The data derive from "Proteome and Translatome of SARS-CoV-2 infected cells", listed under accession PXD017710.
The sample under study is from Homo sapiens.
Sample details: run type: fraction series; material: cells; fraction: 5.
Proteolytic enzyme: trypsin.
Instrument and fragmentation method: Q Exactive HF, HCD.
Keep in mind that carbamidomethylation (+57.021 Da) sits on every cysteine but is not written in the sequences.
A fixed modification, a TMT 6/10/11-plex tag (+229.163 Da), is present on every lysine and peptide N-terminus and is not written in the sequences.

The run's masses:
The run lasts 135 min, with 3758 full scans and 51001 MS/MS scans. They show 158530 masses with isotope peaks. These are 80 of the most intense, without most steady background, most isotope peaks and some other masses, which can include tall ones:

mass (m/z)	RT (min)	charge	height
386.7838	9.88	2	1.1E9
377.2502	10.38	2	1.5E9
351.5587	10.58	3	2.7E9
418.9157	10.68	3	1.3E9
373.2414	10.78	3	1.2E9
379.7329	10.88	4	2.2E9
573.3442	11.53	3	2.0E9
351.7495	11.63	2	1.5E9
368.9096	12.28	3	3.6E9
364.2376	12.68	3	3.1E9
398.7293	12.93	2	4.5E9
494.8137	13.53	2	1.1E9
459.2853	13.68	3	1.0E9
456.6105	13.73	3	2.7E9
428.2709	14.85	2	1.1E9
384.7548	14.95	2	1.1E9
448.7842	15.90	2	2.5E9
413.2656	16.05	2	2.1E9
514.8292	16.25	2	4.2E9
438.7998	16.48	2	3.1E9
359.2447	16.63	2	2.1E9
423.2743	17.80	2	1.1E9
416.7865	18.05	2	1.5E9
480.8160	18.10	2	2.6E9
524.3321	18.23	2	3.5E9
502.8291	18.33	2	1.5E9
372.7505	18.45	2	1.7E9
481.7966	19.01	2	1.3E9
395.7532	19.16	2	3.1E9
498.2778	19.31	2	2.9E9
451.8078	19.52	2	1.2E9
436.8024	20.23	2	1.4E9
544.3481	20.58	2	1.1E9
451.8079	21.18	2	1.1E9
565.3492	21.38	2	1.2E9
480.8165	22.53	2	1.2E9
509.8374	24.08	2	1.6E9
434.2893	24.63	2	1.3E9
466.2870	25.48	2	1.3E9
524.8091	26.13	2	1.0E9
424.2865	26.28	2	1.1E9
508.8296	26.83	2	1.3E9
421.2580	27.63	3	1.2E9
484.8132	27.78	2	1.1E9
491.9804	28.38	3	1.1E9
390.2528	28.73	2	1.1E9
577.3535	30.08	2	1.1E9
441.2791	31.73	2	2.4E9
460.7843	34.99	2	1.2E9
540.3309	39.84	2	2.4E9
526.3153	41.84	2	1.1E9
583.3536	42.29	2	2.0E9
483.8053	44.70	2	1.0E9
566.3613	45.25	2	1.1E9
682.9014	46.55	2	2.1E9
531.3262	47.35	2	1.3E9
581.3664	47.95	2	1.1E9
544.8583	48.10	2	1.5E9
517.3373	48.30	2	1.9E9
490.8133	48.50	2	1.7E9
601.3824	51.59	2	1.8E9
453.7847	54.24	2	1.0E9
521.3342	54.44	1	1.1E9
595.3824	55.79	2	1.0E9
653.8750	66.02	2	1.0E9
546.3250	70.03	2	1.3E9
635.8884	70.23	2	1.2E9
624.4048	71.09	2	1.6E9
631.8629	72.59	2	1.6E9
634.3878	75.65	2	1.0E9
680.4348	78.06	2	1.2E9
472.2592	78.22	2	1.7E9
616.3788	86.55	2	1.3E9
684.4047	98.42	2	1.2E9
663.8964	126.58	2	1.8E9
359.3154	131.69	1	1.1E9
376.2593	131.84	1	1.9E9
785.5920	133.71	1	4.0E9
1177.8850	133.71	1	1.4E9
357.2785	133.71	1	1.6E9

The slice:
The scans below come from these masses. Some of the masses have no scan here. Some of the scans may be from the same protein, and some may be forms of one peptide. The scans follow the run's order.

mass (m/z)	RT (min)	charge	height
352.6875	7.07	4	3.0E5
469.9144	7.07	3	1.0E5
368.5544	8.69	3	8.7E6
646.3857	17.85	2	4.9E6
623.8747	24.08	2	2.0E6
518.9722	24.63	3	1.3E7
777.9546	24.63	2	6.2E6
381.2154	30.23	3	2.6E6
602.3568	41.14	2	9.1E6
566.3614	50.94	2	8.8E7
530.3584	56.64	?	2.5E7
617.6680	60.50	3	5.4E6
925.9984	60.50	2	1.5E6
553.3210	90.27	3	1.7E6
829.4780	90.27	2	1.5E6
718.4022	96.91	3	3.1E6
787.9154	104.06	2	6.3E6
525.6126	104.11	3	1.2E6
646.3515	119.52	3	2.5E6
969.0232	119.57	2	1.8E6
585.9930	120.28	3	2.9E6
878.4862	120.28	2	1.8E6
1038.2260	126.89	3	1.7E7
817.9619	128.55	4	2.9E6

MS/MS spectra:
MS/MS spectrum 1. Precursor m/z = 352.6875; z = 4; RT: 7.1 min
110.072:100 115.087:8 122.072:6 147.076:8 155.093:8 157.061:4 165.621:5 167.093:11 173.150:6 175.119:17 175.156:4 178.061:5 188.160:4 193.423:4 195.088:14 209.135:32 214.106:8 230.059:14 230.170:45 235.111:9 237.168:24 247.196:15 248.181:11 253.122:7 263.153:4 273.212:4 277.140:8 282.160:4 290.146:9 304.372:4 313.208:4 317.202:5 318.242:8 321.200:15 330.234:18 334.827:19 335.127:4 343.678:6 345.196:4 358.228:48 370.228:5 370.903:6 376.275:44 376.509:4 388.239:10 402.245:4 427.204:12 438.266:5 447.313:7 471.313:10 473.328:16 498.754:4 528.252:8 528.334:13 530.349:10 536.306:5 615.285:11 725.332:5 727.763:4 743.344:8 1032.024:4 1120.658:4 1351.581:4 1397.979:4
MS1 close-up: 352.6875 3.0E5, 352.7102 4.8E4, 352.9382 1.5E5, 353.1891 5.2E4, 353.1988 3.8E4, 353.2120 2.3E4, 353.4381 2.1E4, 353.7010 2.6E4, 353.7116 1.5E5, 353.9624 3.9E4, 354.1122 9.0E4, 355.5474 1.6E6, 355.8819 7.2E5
Putative peptide: QLGHQSTHRD 0.99
Source protein: BTB/POZ domain-containing adapter for CUL3-mediated RhoA degradation protein 2 (TNFAIP1, Q13829)
Fragment assignments: 110.072 [imm. H], 214.106 [y3 2+], 230.170 [cleaved tag], 235.111 [y8 4+], 290.146 [y2], 330.234 [a1], 358.228 [b1], 427.204 [y3], 471.313 [b2], 528.252 [y4], 528.334 [b3], 615.285 [y5], 725.332 [y6-H2O], 743.344 [y6]

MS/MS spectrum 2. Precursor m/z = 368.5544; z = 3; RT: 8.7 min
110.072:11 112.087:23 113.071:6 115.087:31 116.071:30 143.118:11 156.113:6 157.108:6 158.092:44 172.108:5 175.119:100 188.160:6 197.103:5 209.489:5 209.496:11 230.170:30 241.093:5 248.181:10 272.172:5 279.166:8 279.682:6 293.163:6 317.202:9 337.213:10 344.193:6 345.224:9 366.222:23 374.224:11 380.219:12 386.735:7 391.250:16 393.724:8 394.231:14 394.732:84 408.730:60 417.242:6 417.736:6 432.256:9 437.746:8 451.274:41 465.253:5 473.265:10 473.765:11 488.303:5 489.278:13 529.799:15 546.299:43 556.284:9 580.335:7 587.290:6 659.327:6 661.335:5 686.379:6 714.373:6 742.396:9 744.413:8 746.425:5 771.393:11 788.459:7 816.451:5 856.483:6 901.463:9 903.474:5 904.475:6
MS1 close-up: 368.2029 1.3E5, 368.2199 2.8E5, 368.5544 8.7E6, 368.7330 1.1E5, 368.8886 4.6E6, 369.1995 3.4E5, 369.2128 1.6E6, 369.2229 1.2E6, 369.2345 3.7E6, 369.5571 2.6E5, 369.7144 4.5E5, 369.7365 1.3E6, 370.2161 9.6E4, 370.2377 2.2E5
Putative peptide: SGR[+28.0313]GGSGIR 0.90
Source protein: Nuclear RNA export factor 1 (NXF1, Q9UBU9)
Fragment assignments: 112.087 [imm. R-NH3], 157.108 [y1-H2O], 158.092 [y1-NH3], 175.119 [y1], 230.170 [cleaved tag], 279.682 [b3 2+], 317.202 [b1], 345.224 [y3], 374.224 [b2], 380.219 [b6 2+], 394.231 [y8 2+], 408.730 [b7 2+], 432.256 [y4], 489.278 [y5], 546.299 [y6], 788.459 [a7], 816.451 [b7]

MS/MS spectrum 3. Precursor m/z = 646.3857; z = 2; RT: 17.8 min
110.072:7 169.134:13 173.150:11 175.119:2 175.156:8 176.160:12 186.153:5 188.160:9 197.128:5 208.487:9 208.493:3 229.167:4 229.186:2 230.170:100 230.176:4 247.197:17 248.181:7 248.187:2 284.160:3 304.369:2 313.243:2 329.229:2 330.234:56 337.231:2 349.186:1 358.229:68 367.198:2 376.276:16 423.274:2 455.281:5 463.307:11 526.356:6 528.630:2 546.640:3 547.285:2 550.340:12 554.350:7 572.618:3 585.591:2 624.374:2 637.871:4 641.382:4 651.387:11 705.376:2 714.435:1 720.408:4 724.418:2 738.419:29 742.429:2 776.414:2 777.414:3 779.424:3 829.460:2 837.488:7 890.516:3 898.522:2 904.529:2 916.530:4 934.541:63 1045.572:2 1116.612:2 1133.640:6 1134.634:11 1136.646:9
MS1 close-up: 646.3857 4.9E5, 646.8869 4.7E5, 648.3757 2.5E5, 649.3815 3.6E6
Putative peptide: QPVSTSSK 0.99
Source protein: Syndetin (VPS50, Q96JG6)
Fragment assignments: 169.134 [int(PV-CO)], 197.128 [int(PV)], 230.170 [cleaved tag], 284.160 [int(PVS)], 330.234 [a1], 358.229 [b1], 376.276 [y1], 455.281 [b2], 463.307 [y2], 526.356 [a3], 550.340 [y3], 554.350 [b3], 637.871 [prec-NH3 2+], 641.382 [b4], 651.387 [y4], 714.435 [a5], 720.408 [y5-H2O], 724.418 [b5-H2O], 738.419 [y5], 742.429 [b5], 829.460 [b6], 837.488 [y6], 916.530 [y7-H2O], 934.541 [y7]

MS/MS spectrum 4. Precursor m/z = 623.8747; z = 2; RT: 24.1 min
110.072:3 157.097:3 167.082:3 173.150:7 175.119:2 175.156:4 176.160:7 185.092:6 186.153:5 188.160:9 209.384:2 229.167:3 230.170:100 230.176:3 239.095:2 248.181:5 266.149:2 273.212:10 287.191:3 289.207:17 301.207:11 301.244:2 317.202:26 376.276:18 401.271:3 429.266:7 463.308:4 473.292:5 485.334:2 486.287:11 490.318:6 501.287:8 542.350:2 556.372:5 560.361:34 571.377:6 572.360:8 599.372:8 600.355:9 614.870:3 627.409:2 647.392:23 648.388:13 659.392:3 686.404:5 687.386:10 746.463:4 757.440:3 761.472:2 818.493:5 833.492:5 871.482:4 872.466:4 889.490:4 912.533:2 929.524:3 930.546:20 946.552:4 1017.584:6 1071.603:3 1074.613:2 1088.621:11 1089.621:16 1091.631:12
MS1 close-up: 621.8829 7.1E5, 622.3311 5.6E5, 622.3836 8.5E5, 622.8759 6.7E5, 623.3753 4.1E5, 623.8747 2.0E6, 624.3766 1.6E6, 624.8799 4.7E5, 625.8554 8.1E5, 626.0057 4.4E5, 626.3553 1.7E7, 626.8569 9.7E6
Putative peptide: SPSVSPSK 0.99
Source protein: Syndetin (VPS50, Q96JG6)
Fragment assignments: 230.170 [cleaved tag], 289.207 [a1], 317.202 [b1], 376.276 [y1], 463.308 [y2], 473.292 [a3], 501.287 [b3], 542.350 [y3-H2O], 560.361 [y3], 572.360 [a4], 600.355 [b4], 614.870 [prec-H2O 2+], 647.392 [y4], 659.392 [a5], 687.386 [b5], 746.463 [y5], 833.492 [y6], 912.533 [y7-H2O], 930.546 [y7]
Looks chimeric with: AQGISANK [z=2] - 429.266 [b2], 486.287 [b3], 490.318 [y2], 599.372 [b4], 648.388 [y4], 686.404 [b5], 757.440 [b6], 761.472 [y5], 818.493 [y6], 871.482 [b7], 946.552 [y7]

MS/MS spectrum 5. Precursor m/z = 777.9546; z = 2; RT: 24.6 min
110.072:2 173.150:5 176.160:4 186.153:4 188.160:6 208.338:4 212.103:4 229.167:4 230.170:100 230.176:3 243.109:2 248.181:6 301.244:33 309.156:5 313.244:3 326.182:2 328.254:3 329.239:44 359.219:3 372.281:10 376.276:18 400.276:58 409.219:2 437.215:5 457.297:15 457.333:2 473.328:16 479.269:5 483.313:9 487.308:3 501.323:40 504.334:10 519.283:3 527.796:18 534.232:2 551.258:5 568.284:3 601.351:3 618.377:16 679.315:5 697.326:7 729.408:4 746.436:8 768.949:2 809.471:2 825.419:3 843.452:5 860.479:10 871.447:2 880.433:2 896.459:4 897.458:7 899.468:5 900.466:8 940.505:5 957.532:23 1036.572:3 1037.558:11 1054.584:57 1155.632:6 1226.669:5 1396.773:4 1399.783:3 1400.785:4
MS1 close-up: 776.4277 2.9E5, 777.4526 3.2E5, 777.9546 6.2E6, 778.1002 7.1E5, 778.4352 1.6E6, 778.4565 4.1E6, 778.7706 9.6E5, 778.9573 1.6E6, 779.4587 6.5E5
Putative peptide: VATPPNQNQK 0.99
Source protein: Transmembrane protein 214 (TMEM214, Q6NUQ4)
Fragment assignments: 212.103 [int(PN)], 230.170 [cleaved tag], 243.109 [int(NQ)], 301.244 [a1], 309.156 [int(PPN)], 329.239 [b1], 372.281 [a2], 376.276 [y1], 400.276 [b2], 437.215 [int(PPNQ)], 473.328 [a3], 479.269 [y6 2+], 483.313 [b3-H2O], 487.308 [y2-NH3], 501.323 [b3], 504.334 [y2], 519.283 [y7-NH3 2+], 527.796 [y7 2+], 551.258 [int(PPNQN)], 601.351 [y3-NH3], 618.377 [y3], 679.315 [int(PPNQNQ)], 729.408 [y4-NH3], 746.436 [y4], 768.949 [prec-H2O 2+], 809.471 [b6], 843.452 [y5-NH3], 860.479 [y5], 940.505 [y6-NH3], 957.532 [y6], 1037.558 [y7-NH3], 1054.584 [y7], 1155.632 [y8], 1226.669 [y9]

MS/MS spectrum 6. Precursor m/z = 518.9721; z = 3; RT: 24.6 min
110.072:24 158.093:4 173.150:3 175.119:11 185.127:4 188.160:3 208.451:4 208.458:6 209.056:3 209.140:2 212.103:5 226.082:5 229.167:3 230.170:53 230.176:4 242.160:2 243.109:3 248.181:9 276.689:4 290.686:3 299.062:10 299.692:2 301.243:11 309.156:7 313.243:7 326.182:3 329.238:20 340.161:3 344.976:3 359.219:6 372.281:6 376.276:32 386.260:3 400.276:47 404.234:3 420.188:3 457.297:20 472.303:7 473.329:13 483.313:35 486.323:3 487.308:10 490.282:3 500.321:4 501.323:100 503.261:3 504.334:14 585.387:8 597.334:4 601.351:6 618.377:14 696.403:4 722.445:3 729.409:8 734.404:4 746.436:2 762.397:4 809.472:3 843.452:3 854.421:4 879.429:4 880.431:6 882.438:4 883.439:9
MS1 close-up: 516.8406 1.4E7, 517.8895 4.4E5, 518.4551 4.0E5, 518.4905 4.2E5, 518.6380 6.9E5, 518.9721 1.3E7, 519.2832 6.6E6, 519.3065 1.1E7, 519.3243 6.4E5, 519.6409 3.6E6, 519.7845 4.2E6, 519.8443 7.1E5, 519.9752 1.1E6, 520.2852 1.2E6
The same neutral mass as scan 5, at another charge and at about the same time. The peaks in common include that scan's b1, b2, b3, b6, y1, y2, y3 and y4.
Putative peptide: VATPPNQNQK 0.99
Source protein: Transmembrane protein 214 (TMEM214, Q6NUQ4)
Fragment assignments: 212.103 [int(PN)], 230.170 [cleaved tag], 243.109 [int(NQ)], 301.243 [a1], 309.156 [int(PPN)], 329.238 [b1], 340.161 [int(PNQ)], 372.281 [a2], 376.276 [y1], 400.276 [b2], 473.329 [a3], 483.313 [b3-H2O], 486.323 [y2-H2O], 487.308 [y2-NH3], 501.323 [b3], 504.334 [y2], 601.351 [y3-NH3], 618.377 [y3], 729.409 [y4-NH3], 746.436 [y4], 809.472 [b6], 843.452 [y5-NH3]

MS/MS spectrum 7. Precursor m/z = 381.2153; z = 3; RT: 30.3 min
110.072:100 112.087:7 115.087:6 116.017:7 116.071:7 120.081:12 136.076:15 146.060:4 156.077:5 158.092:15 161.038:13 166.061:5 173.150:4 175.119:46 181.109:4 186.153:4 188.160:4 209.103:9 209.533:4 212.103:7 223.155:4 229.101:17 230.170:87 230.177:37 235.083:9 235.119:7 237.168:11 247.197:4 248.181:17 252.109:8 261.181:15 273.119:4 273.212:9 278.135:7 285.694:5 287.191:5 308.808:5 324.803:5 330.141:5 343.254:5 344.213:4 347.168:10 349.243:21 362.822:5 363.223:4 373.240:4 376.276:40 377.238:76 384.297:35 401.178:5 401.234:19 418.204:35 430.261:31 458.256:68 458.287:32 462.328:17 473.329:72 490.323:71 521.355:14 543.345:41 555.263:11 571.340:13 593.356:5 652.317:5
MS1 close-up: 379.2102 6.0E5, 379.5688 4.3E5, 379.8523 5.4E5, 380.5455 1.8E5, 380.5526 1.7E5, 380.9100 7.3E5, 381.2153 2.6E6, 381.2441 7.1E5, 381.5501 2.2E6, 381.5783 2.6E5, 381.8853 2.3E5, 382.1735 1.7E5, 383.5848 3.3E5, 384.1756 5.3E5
Putative peptide: FLPHAGDR 0.99
Source protein: WD and tetratricopeptide repeats protein 1 (WDTC1, Q8N5D0)
Fragment assignments: 110.072 [imm. H], 112.087 [imm. R-NH3], 120.081 [imm. F], 158.092 [y1-NH3], 175.119 [y1], 230.170 [cleaved tag], 273.119 [y2-NH3], 278.135 [y5 2+], 330.141 [y3-NH3], 347.168 [y3], 349.243 [a1], 377.238 [b1], 401.178 [y4-NH3], 418.204 [y4], 462.328 [a2], 490.323 [b2], 555.263 [y5], 652.317 [y6]

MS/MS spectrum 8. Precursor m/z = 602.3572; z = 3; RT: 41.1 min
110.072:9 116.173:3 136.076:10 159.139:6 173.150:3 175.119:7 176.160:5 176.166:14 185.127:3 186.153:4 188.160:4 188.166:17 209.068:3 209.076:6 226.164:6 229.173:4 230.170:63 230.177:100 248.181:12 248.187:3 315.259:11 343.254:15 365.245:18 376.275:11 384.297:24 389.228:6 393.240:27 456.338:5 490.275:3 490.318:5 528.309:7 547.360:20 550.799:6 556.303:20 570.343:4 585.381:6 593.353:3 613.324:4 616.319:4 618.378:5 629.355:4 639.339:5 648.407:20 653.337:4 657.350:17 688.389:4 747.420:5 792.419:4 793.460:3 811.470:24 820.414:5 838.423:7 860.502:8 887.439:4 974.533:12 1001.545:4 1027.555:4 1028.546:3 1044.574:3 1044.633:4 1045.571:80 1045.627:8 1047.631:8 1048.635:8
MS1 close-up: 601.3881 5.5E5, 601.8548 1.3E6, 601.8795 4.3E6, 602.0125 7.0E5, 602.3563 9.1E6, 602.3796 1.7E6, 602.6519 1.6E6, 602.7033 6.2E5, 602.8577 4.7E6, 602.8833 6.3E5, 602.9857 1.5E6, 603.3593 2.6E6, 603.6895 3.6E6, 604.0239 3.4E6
Putative peptide: no confident match

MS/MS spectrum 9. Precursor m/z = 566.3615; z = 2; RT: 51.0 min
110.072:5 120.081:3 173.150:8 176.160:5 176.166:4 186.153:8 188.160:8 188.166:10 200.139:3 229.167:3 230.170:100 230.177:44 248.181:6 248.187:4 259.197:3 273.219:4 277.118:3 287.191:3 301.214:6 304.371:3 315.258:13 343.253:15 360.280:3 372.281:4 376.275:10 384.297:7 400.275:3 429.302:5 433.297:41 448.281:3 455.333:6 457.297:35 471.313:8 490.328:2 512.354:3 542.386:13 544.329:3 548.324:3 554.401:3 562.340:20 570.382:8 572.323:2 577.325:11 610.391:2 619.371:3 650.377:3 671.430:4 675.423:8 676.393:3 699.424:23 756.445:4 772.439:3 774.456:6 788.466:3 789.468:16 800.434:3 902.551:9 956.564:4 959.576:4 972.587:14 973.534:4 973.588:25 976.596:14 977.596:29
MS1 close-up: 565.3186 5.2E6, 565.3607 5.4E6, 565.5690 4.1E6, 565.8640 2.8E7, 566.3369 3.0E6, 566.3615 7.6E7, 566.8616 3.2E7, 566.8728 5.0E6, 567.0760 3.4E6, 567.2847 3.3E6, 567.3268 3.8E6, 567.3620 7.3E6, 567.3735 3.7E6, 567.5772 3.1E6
Putative peptide: LGLGEGK 0.55; else LGGLEGK 0.40
These differ by one swap of neighbours.
Source protein: Transcription termination factor 4, mitochondrial (MTERF4, Q7Z6M4), if the peptide is right
Fragment assignments under the best match: 230.170 [cleaved tag], 315.258 [a1], 343.253 [b1], 372.281 [a2], 376.275 [y1], 400.275 [b2], 433.297 [y2], 542.386 [a4], 544.329 [y3-H2O], 562.340 [y3], 570.382 [b4], 671.430 [a5], 699.424 [b5], 756.445 [b6], 772.439 [y6-NH3], 789.468 [y6]

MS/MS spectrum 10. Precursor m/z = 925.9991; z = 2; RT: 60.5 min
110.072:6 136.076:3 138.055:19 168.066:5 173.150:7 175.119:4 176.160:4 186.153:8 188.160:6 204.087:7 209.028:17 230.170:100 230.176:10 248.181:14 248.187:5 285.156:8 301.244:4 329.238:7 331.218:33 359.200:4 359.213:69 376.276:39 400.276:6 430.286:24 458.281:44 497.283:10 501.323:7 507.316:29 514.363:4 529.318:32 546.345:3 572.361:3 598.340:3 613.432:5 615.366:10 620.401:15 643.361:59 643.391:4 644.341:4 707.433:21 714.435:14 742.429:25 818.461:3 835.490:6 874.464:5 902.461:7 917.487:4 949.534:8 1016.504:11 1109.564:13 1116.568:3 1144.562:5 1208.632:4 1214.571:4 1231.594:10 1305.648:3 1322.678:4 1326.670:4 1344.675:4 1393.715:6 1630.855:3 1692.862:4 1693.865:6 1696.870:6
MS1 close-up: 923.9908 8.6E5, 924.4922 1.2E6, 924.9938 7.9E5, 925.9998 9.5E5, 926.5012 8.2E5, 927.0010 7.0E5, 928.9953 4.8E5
Putative peptide: EVANVCNQSLMK 0.99
Source protein: Protein VAC14 homolog (VAC14, Q08AM6)
Fragment assignments: 230.170 [cleaved tag], 285.156 [int(VAN)], 331.218 [a1], 359.213 [b1], 376.276 [y1], 430.286 [a2], 458.281 [b2], 501.323 [a3], 507.316 [y2], 529.318 [b3], 615.366 [a4], 620.401 [y3], 643.361 [b4], 707.433 [y4], 714.435 [a5], 742.429 [b5], 818.461 [y5-NH3], 835.490 [y5], 874.464 [a6], 902.461 [b6], 917.487 [prec-NH3 2+], 949.534 [y6], 1016.504 [b7], 1109.564 [y7], 1116.568 [a8], 1144.562 [b8], 1208.632 [y8], 1214.571 [b9-NH3], 1231.594 [b9], 1305.648 [y9-NH3], 1322.678 [y9], 1326.670 [b10-H2O], 1344.675 [b10], 1393.715 [y10]

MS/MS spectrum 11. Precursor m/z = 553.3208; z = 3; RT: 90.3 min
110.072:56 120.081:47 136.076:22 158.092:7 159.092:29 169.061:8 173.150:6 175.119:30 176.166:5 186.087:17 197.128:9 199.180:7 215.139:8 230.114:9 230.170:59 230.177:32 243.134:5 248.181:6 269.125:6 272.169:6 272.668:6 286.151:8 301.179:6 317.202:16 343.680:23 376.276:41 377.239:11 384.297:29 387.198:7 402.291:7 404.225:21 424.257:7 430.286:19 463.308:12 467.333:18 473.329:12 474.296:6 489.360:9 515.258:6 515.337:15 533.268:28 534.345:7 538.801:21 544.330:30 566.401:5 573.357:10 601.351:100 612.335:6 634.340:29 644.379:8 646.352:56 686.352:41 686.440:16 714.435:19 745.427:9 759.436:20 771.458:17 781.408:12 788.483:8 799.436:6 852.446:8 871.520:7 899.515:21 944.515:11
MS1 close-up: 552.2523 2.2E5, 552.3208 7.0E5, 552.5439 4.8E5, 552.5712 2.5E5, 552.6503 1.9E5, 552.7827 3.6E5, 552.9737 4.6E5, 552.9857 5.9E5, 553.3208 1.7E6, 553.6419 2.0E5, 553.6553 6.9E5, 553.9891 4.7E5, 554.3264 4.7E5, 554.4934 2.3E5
Putative peptide: SINGLGQILETQR 0.99
Source protein: Zinc-regulated GTPase metalloprotein activator 1E (ZNG1E, Q5RIA9) (or a close relative)
Fragment assignments: 158.092 [y1-NH3], 175.119 [y1], 230.170 [cleaved tag], 286.151 [y2-NH3], 317.202 [b1], 387.198 [y3-NH3], 402.291 [a2], 404.225 [y3], 430.286 [b2], 515.258 [y4-H2O], 533.268 [y4], 544.330 [b3], 573.357 [a4], 601.351 [b4], 646.352 [y5], 686.440 [a5], 714.435 [b5], 759.436 [y6], 771.458 [b6], 871.520 [a7], 899.515 [b7], 944.515 [y8]

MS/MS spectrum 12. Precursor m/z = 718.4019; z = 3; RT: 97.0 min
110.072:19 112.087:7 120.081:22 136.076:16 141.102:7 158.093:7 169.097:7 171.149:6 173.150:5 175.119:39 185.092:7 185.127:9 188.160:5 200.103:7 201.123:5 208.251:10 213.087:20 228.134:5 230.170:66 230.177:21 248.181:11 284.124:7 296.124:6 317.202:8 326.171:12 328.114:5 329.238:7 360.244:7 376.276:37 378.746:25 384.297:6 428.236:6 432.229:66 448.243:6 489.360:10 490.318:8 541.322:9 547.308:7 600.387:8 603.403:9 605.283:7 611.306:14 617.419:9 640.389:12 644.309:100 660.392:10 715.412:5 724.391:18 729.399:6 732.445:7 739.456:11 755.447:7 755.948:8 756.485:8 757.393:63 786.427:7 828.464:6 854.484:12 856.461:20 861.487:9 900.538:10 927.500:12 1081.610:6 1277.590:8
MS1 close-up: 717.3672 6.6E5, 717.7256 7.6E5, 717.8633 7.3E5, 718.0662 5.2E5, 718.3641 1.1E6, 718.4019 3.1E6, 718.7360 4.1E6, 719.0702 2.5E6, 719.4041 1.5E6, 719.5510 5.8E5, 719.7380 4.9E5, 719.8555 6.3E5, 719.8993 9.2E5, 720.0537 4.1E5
Putative peptide: SDPDLVAQNIDVVLNRR 0.99
Source protein: Nuclear RNA export factor 1 (NXF1, Q9UBU9)
Fragment assignments: 112.087 [imm. R-NH3], 158.093 [y1-NH3], 175.119 [y1], 185.092 [int(DP-CO)], 200.103 [int(AQ)], 213.087 [int(DP)], 228.134 [int(NI)], 230.170 [cleaved tag], 317.202 [b1], 326.171 [int(PDL)], 328.114 [int(DPD)], 378.746 [y6 2+], 428.236 [y3-NH3], 432.229 [b2], 541.322 [y4-NH3], 640.389 [y5-NH3], 644.309 [b4], 729.399 [a5], 739.456 [y6-NH3], 755.447 [y13 2+], 755.948 [y13 2+ isotope], 756.485 [y6], 757.393 [b5], 828.464 [a6], 854.484 [y7-NH3], 856.461 [b6], 861.487 [y15 2+], 927.500 [b7], 1081.610 [y9-NH3]

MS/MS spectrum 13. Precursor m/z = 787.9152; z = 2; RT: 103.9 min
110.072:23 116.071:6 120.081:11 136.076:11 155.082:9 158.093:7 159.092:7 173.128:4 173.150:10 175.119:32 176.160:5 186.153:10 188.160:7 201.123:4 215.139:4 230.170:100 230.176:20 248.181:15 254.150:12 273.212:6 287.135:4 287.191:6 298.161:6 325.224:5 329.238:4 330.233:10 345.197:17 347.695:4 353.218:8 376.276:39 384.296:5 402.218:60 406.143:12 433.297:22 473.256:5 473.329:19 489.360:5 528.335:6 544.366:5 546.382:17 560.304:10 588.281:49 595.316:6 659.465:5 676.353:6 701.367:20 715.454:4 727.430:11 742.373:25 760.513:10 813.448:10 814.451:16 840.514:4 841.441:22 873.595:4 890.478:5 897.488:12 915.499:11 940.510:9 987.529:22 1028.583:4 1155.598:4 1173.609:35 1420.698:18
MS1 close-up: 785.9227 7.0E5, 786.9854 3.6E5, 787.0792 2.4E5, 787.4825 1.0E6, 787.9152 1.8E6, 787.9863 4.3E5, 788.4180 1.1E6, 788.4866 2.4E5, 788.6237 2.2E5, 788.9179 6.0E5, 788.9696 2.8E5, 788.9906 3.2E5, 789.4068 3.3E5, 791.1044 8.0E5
Putative peptide: GDWPGVVLSMER 0.99
Source protein: Prolyl 3-hydroxylase 1 (P3H1, Q32P28)
Fragment assignments: 158.093 [y1-NH3], 159.092 [imm. W], 175.119 [y1], 230.170 [cleaved tag], 254.150 [int(PGV)], 287.135 [y2-NH3], 287.191 [b1], 353.218 [int(PGVV)], 402.218 [b2], 560.304 [a3], 742.373 [b5], 813.448 [a6], 841.441 [b6], 890.478 [y8], 940.510 [b7], 987.529 [y9], 1155.598 [y10-H2O], 1173.609 [y10]
Looks chimeric with: DQDLITIIGK [z=2] - 376.276 [y1], 433.297 [y2], 473.256 [b2], 546.382 [y3], 588.281 [b3], 659.465 [y4], 701.367 [b4], 760.513 [y5], 814.451 [b5], 873.595 [y6], 915.499 [b6], 1028.583 [b7]

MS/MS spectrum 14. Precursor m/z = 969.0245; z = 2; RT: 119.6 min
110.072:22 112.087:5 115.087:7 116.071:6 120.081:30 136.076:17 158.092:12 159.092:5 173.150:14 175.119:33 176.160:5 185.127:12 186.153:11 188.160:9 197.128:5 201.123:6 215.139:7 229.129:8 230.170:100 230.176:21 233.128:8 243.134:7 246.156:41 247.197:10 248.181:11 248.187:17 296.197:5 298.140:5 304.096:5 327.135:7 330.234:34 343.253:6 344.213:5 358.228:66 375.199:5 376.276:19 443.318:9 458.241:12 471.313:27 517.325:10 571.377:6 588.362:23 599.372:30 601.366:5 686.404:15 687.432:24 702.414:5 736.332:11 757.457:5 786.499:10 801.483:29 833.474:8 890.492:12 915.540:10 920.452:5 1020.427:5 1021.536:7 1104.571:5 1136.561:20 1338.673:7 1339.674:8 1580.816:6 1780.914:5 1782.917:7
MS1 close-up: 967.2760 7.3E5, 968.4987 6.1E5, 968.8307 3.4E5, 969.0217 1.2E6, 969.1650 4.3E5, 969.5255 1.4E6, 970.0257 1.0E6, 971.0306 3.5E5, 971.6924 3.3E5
Putative peptide: QLQSFGMDVTLLEAR 0.99
Source protein: Lysine-specific histone demethylase 1A (KDM1A, O60341)
Fragment assignments: 112.087 [imm. R-NH3], 120.081 [imm. F], 158.092 [y1-NH3], 175.119 [y1], 197.128 [int(TL-H2O)], 201.123 [int(VT)], 215.139 [int(TL)], 229.129 [y2-NH3], 230.170 [cleaved tag], 243.134 [int(LE)], 246.156 [y2], 304.096 [int(GMD)], 330.234 [a1], 358.228 [b1], 375.199 [y3], 443.318 [a2], 471.313 [b2], 571.377 [a3], 599.372 [b3], 601.366 [y5], 686.404 [b4], 702.414 [y6], 801.483 [y7], 833.474 [b5], 890.492 [b6], 1021.536 [b7], 1104.571 [y10], 1136.561 [b8], 1338.673 [y12], 1339.674 [y12 isotope]

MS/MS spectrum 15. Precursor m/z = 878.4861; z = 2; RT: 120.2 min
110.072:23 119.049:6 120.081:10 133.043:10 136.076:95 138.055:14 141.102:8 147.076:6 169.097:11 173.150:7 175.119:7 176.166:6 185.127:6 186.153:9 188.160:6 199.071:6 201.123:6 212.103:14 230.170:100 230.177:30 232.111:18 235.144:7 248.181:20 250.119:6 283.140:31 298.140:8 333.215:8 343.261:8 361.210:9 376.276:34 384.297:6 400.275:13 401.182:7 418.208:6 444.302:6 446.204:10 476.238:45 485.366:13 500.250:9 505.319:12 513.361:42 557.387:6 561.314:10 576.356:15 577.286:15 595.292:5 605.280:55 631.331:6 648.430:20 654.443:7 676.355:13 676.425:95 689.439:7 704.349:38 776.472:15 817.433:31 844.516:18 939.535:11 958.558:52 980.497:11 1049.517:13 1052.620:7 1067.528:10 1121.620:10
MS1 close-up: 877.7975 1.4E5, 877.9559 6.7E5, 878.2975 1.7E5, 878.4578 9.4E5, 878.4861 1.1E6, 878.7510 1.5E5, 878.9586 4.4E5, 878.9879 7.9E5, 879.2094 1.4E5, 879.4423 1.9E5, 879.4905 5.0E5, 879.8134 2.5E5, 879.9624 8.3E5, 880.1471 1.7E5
Putative peptide: MDEVLYSIAEK 0.99
Source protein: Thioredoxin-like protein 4A (TXNL4A, P83876)
Fragment assignments: 136.076 [imm. Y], 230.170 [cleaved tag], 333.215 [a1], 361.210 [b1], 376.276 [y1], 476.238 [b2], 505.319 [y2], 576.356 [y3], 577.286 [a3], 605.280 [b3], 676.355 [a4], 689.439 [y4], 704.349 [b4], 776.472 [y5], 817.433 [b5], 939.535 [y6], 980.497 [b6], 1049.517 [b7-H2O], 1052.620 [y7], 1067.528 [b7]

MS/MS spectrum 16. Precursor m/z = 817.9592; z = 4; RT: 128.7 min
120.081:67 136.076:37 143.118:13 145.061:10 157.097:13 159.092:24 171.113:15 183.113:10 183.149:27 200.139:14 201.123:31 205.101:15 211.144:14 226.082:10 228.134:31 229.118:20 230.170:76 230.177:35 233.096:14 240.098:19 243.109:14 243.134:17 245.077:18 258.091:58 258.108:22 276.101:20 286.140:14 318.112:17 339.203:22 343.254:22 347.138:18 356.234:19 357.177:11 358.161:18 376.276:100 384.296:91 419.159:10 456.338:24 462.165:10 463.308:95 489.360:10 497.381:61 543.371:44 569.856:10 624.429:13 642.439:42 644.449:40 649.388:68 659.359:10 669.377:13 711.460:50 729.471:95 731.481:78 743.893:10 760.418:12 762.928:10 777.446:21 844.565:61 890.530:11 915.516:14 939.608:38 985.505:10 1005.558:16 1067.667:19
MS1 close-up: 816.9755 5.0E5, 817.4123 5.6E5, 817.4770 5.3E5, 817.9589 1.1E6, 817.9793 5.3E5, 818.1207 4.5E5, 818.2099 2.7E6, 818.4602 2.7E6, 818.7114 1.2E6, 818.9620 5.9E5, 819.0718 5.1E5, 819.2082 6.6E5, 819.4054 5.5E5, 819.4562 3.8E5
Putative peptide: ILSVSPIQAEQELEDLVAVDLQWSK 0.99
Source protein: Sialate O-acetylesterase (SIAE, Q9HAT2)
Fragment assignments: 159.092 [imm. W], 230.170 [cleaved tag], 286.140 [int(AVD)], 339.203 [int(PIQ)], 343.254 [b1], 357.177 [int(DLQ)], 358.161 [int(LED)], 376.276 [y1], 456.338 [b2], 463.308 [y2], 543.371 [b3], 624.429 [b4-H2O], 642.439 [b4], 649.388 [y3], 711.460 [b5-H2O], 729.471 [b5], 760.418 [y4-NH3], 777.446 [y4], 890.530 [y5], 939.608 [b7], 1005.558 [y6], 1067.667 [b8]

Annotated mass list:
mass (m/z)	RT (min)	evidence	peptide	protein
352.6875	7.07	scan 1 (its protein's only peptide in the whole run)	QLGHQSTHRD	TNFAIP1 (rests on one peptide)
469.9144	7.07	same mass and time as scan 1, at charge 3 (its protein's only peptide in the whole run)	QLGHQSTHRD	TNFAIP1 (rests on one peptide)
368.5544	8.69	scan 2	SGR[+28.0313]GGSGIR	NXF1
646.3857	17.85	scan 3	QPVSTSSK	VPS50
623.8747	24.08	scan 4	SPSVSPSK	VPS50
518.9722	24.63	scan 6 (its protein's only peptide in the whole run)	VATPPNQNQK	TMEM214 (rests on one peptide)
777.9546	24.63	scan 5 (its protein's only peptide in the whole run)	VATPPNQNQK	TMEM214 (rests on one peptide)
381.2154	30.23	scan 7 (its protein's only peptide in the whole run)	FLPHAGDR	WDTC1 (rests on one peptide)
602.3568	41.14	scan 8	unassigned	-
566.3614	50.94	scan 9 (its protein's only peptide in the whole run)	LGLGEGK (uncertain)	MTERF4, if the peptide is right (rests on one peptide)
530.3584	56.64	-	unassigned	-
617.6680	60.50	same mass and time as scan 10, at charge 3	EVANVCNQSLMK	VAC14
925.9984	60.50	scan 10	EVANVCNQSLMK	VAC14
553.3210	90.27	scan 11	SINGLGQILETQR	ZNG1E (or a close relative)
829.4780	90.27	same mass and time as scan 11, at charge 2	SINGLGQILETQR	ZNG1E (or a close relative)
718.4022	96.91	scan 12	SDPDLVAQNIDVVLNRR	NXF1
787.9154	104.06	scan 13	GDWPGVVLSMER	P3H1
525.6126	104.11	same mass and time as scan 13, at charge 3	GDWPGVVLSMER	P3H1
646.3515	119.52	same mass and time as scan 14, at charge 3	QLQSFGMDVTLLEAR	KDM1A
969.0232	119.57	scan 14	QLQSFGMDVTLLEAR	KDM1A
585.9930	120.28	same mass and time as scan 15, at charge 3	MDEVLYSIAEK	TXNL4A
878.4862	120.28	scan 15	MDEVLYSIAEK	TXNL4A
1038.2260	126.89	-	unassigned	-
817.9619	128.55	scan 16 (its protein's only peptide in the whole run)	ILSVSPIQAEQELEDLVAVDLQWSK	SIAE (rests on one peptide)

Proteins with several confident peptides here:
- Scans 2 and 12: 2 peptides of Nuclear RNA export factor 1 (NXF1, Q9UBU9). These scans cover residues 40-48 and 234-250 of its 619 residues.
- Scans 3 and 4: 2 peptides of Syndetin (VPS50, Q96JG6). These scans cover residues 494-509 of its 964 residues.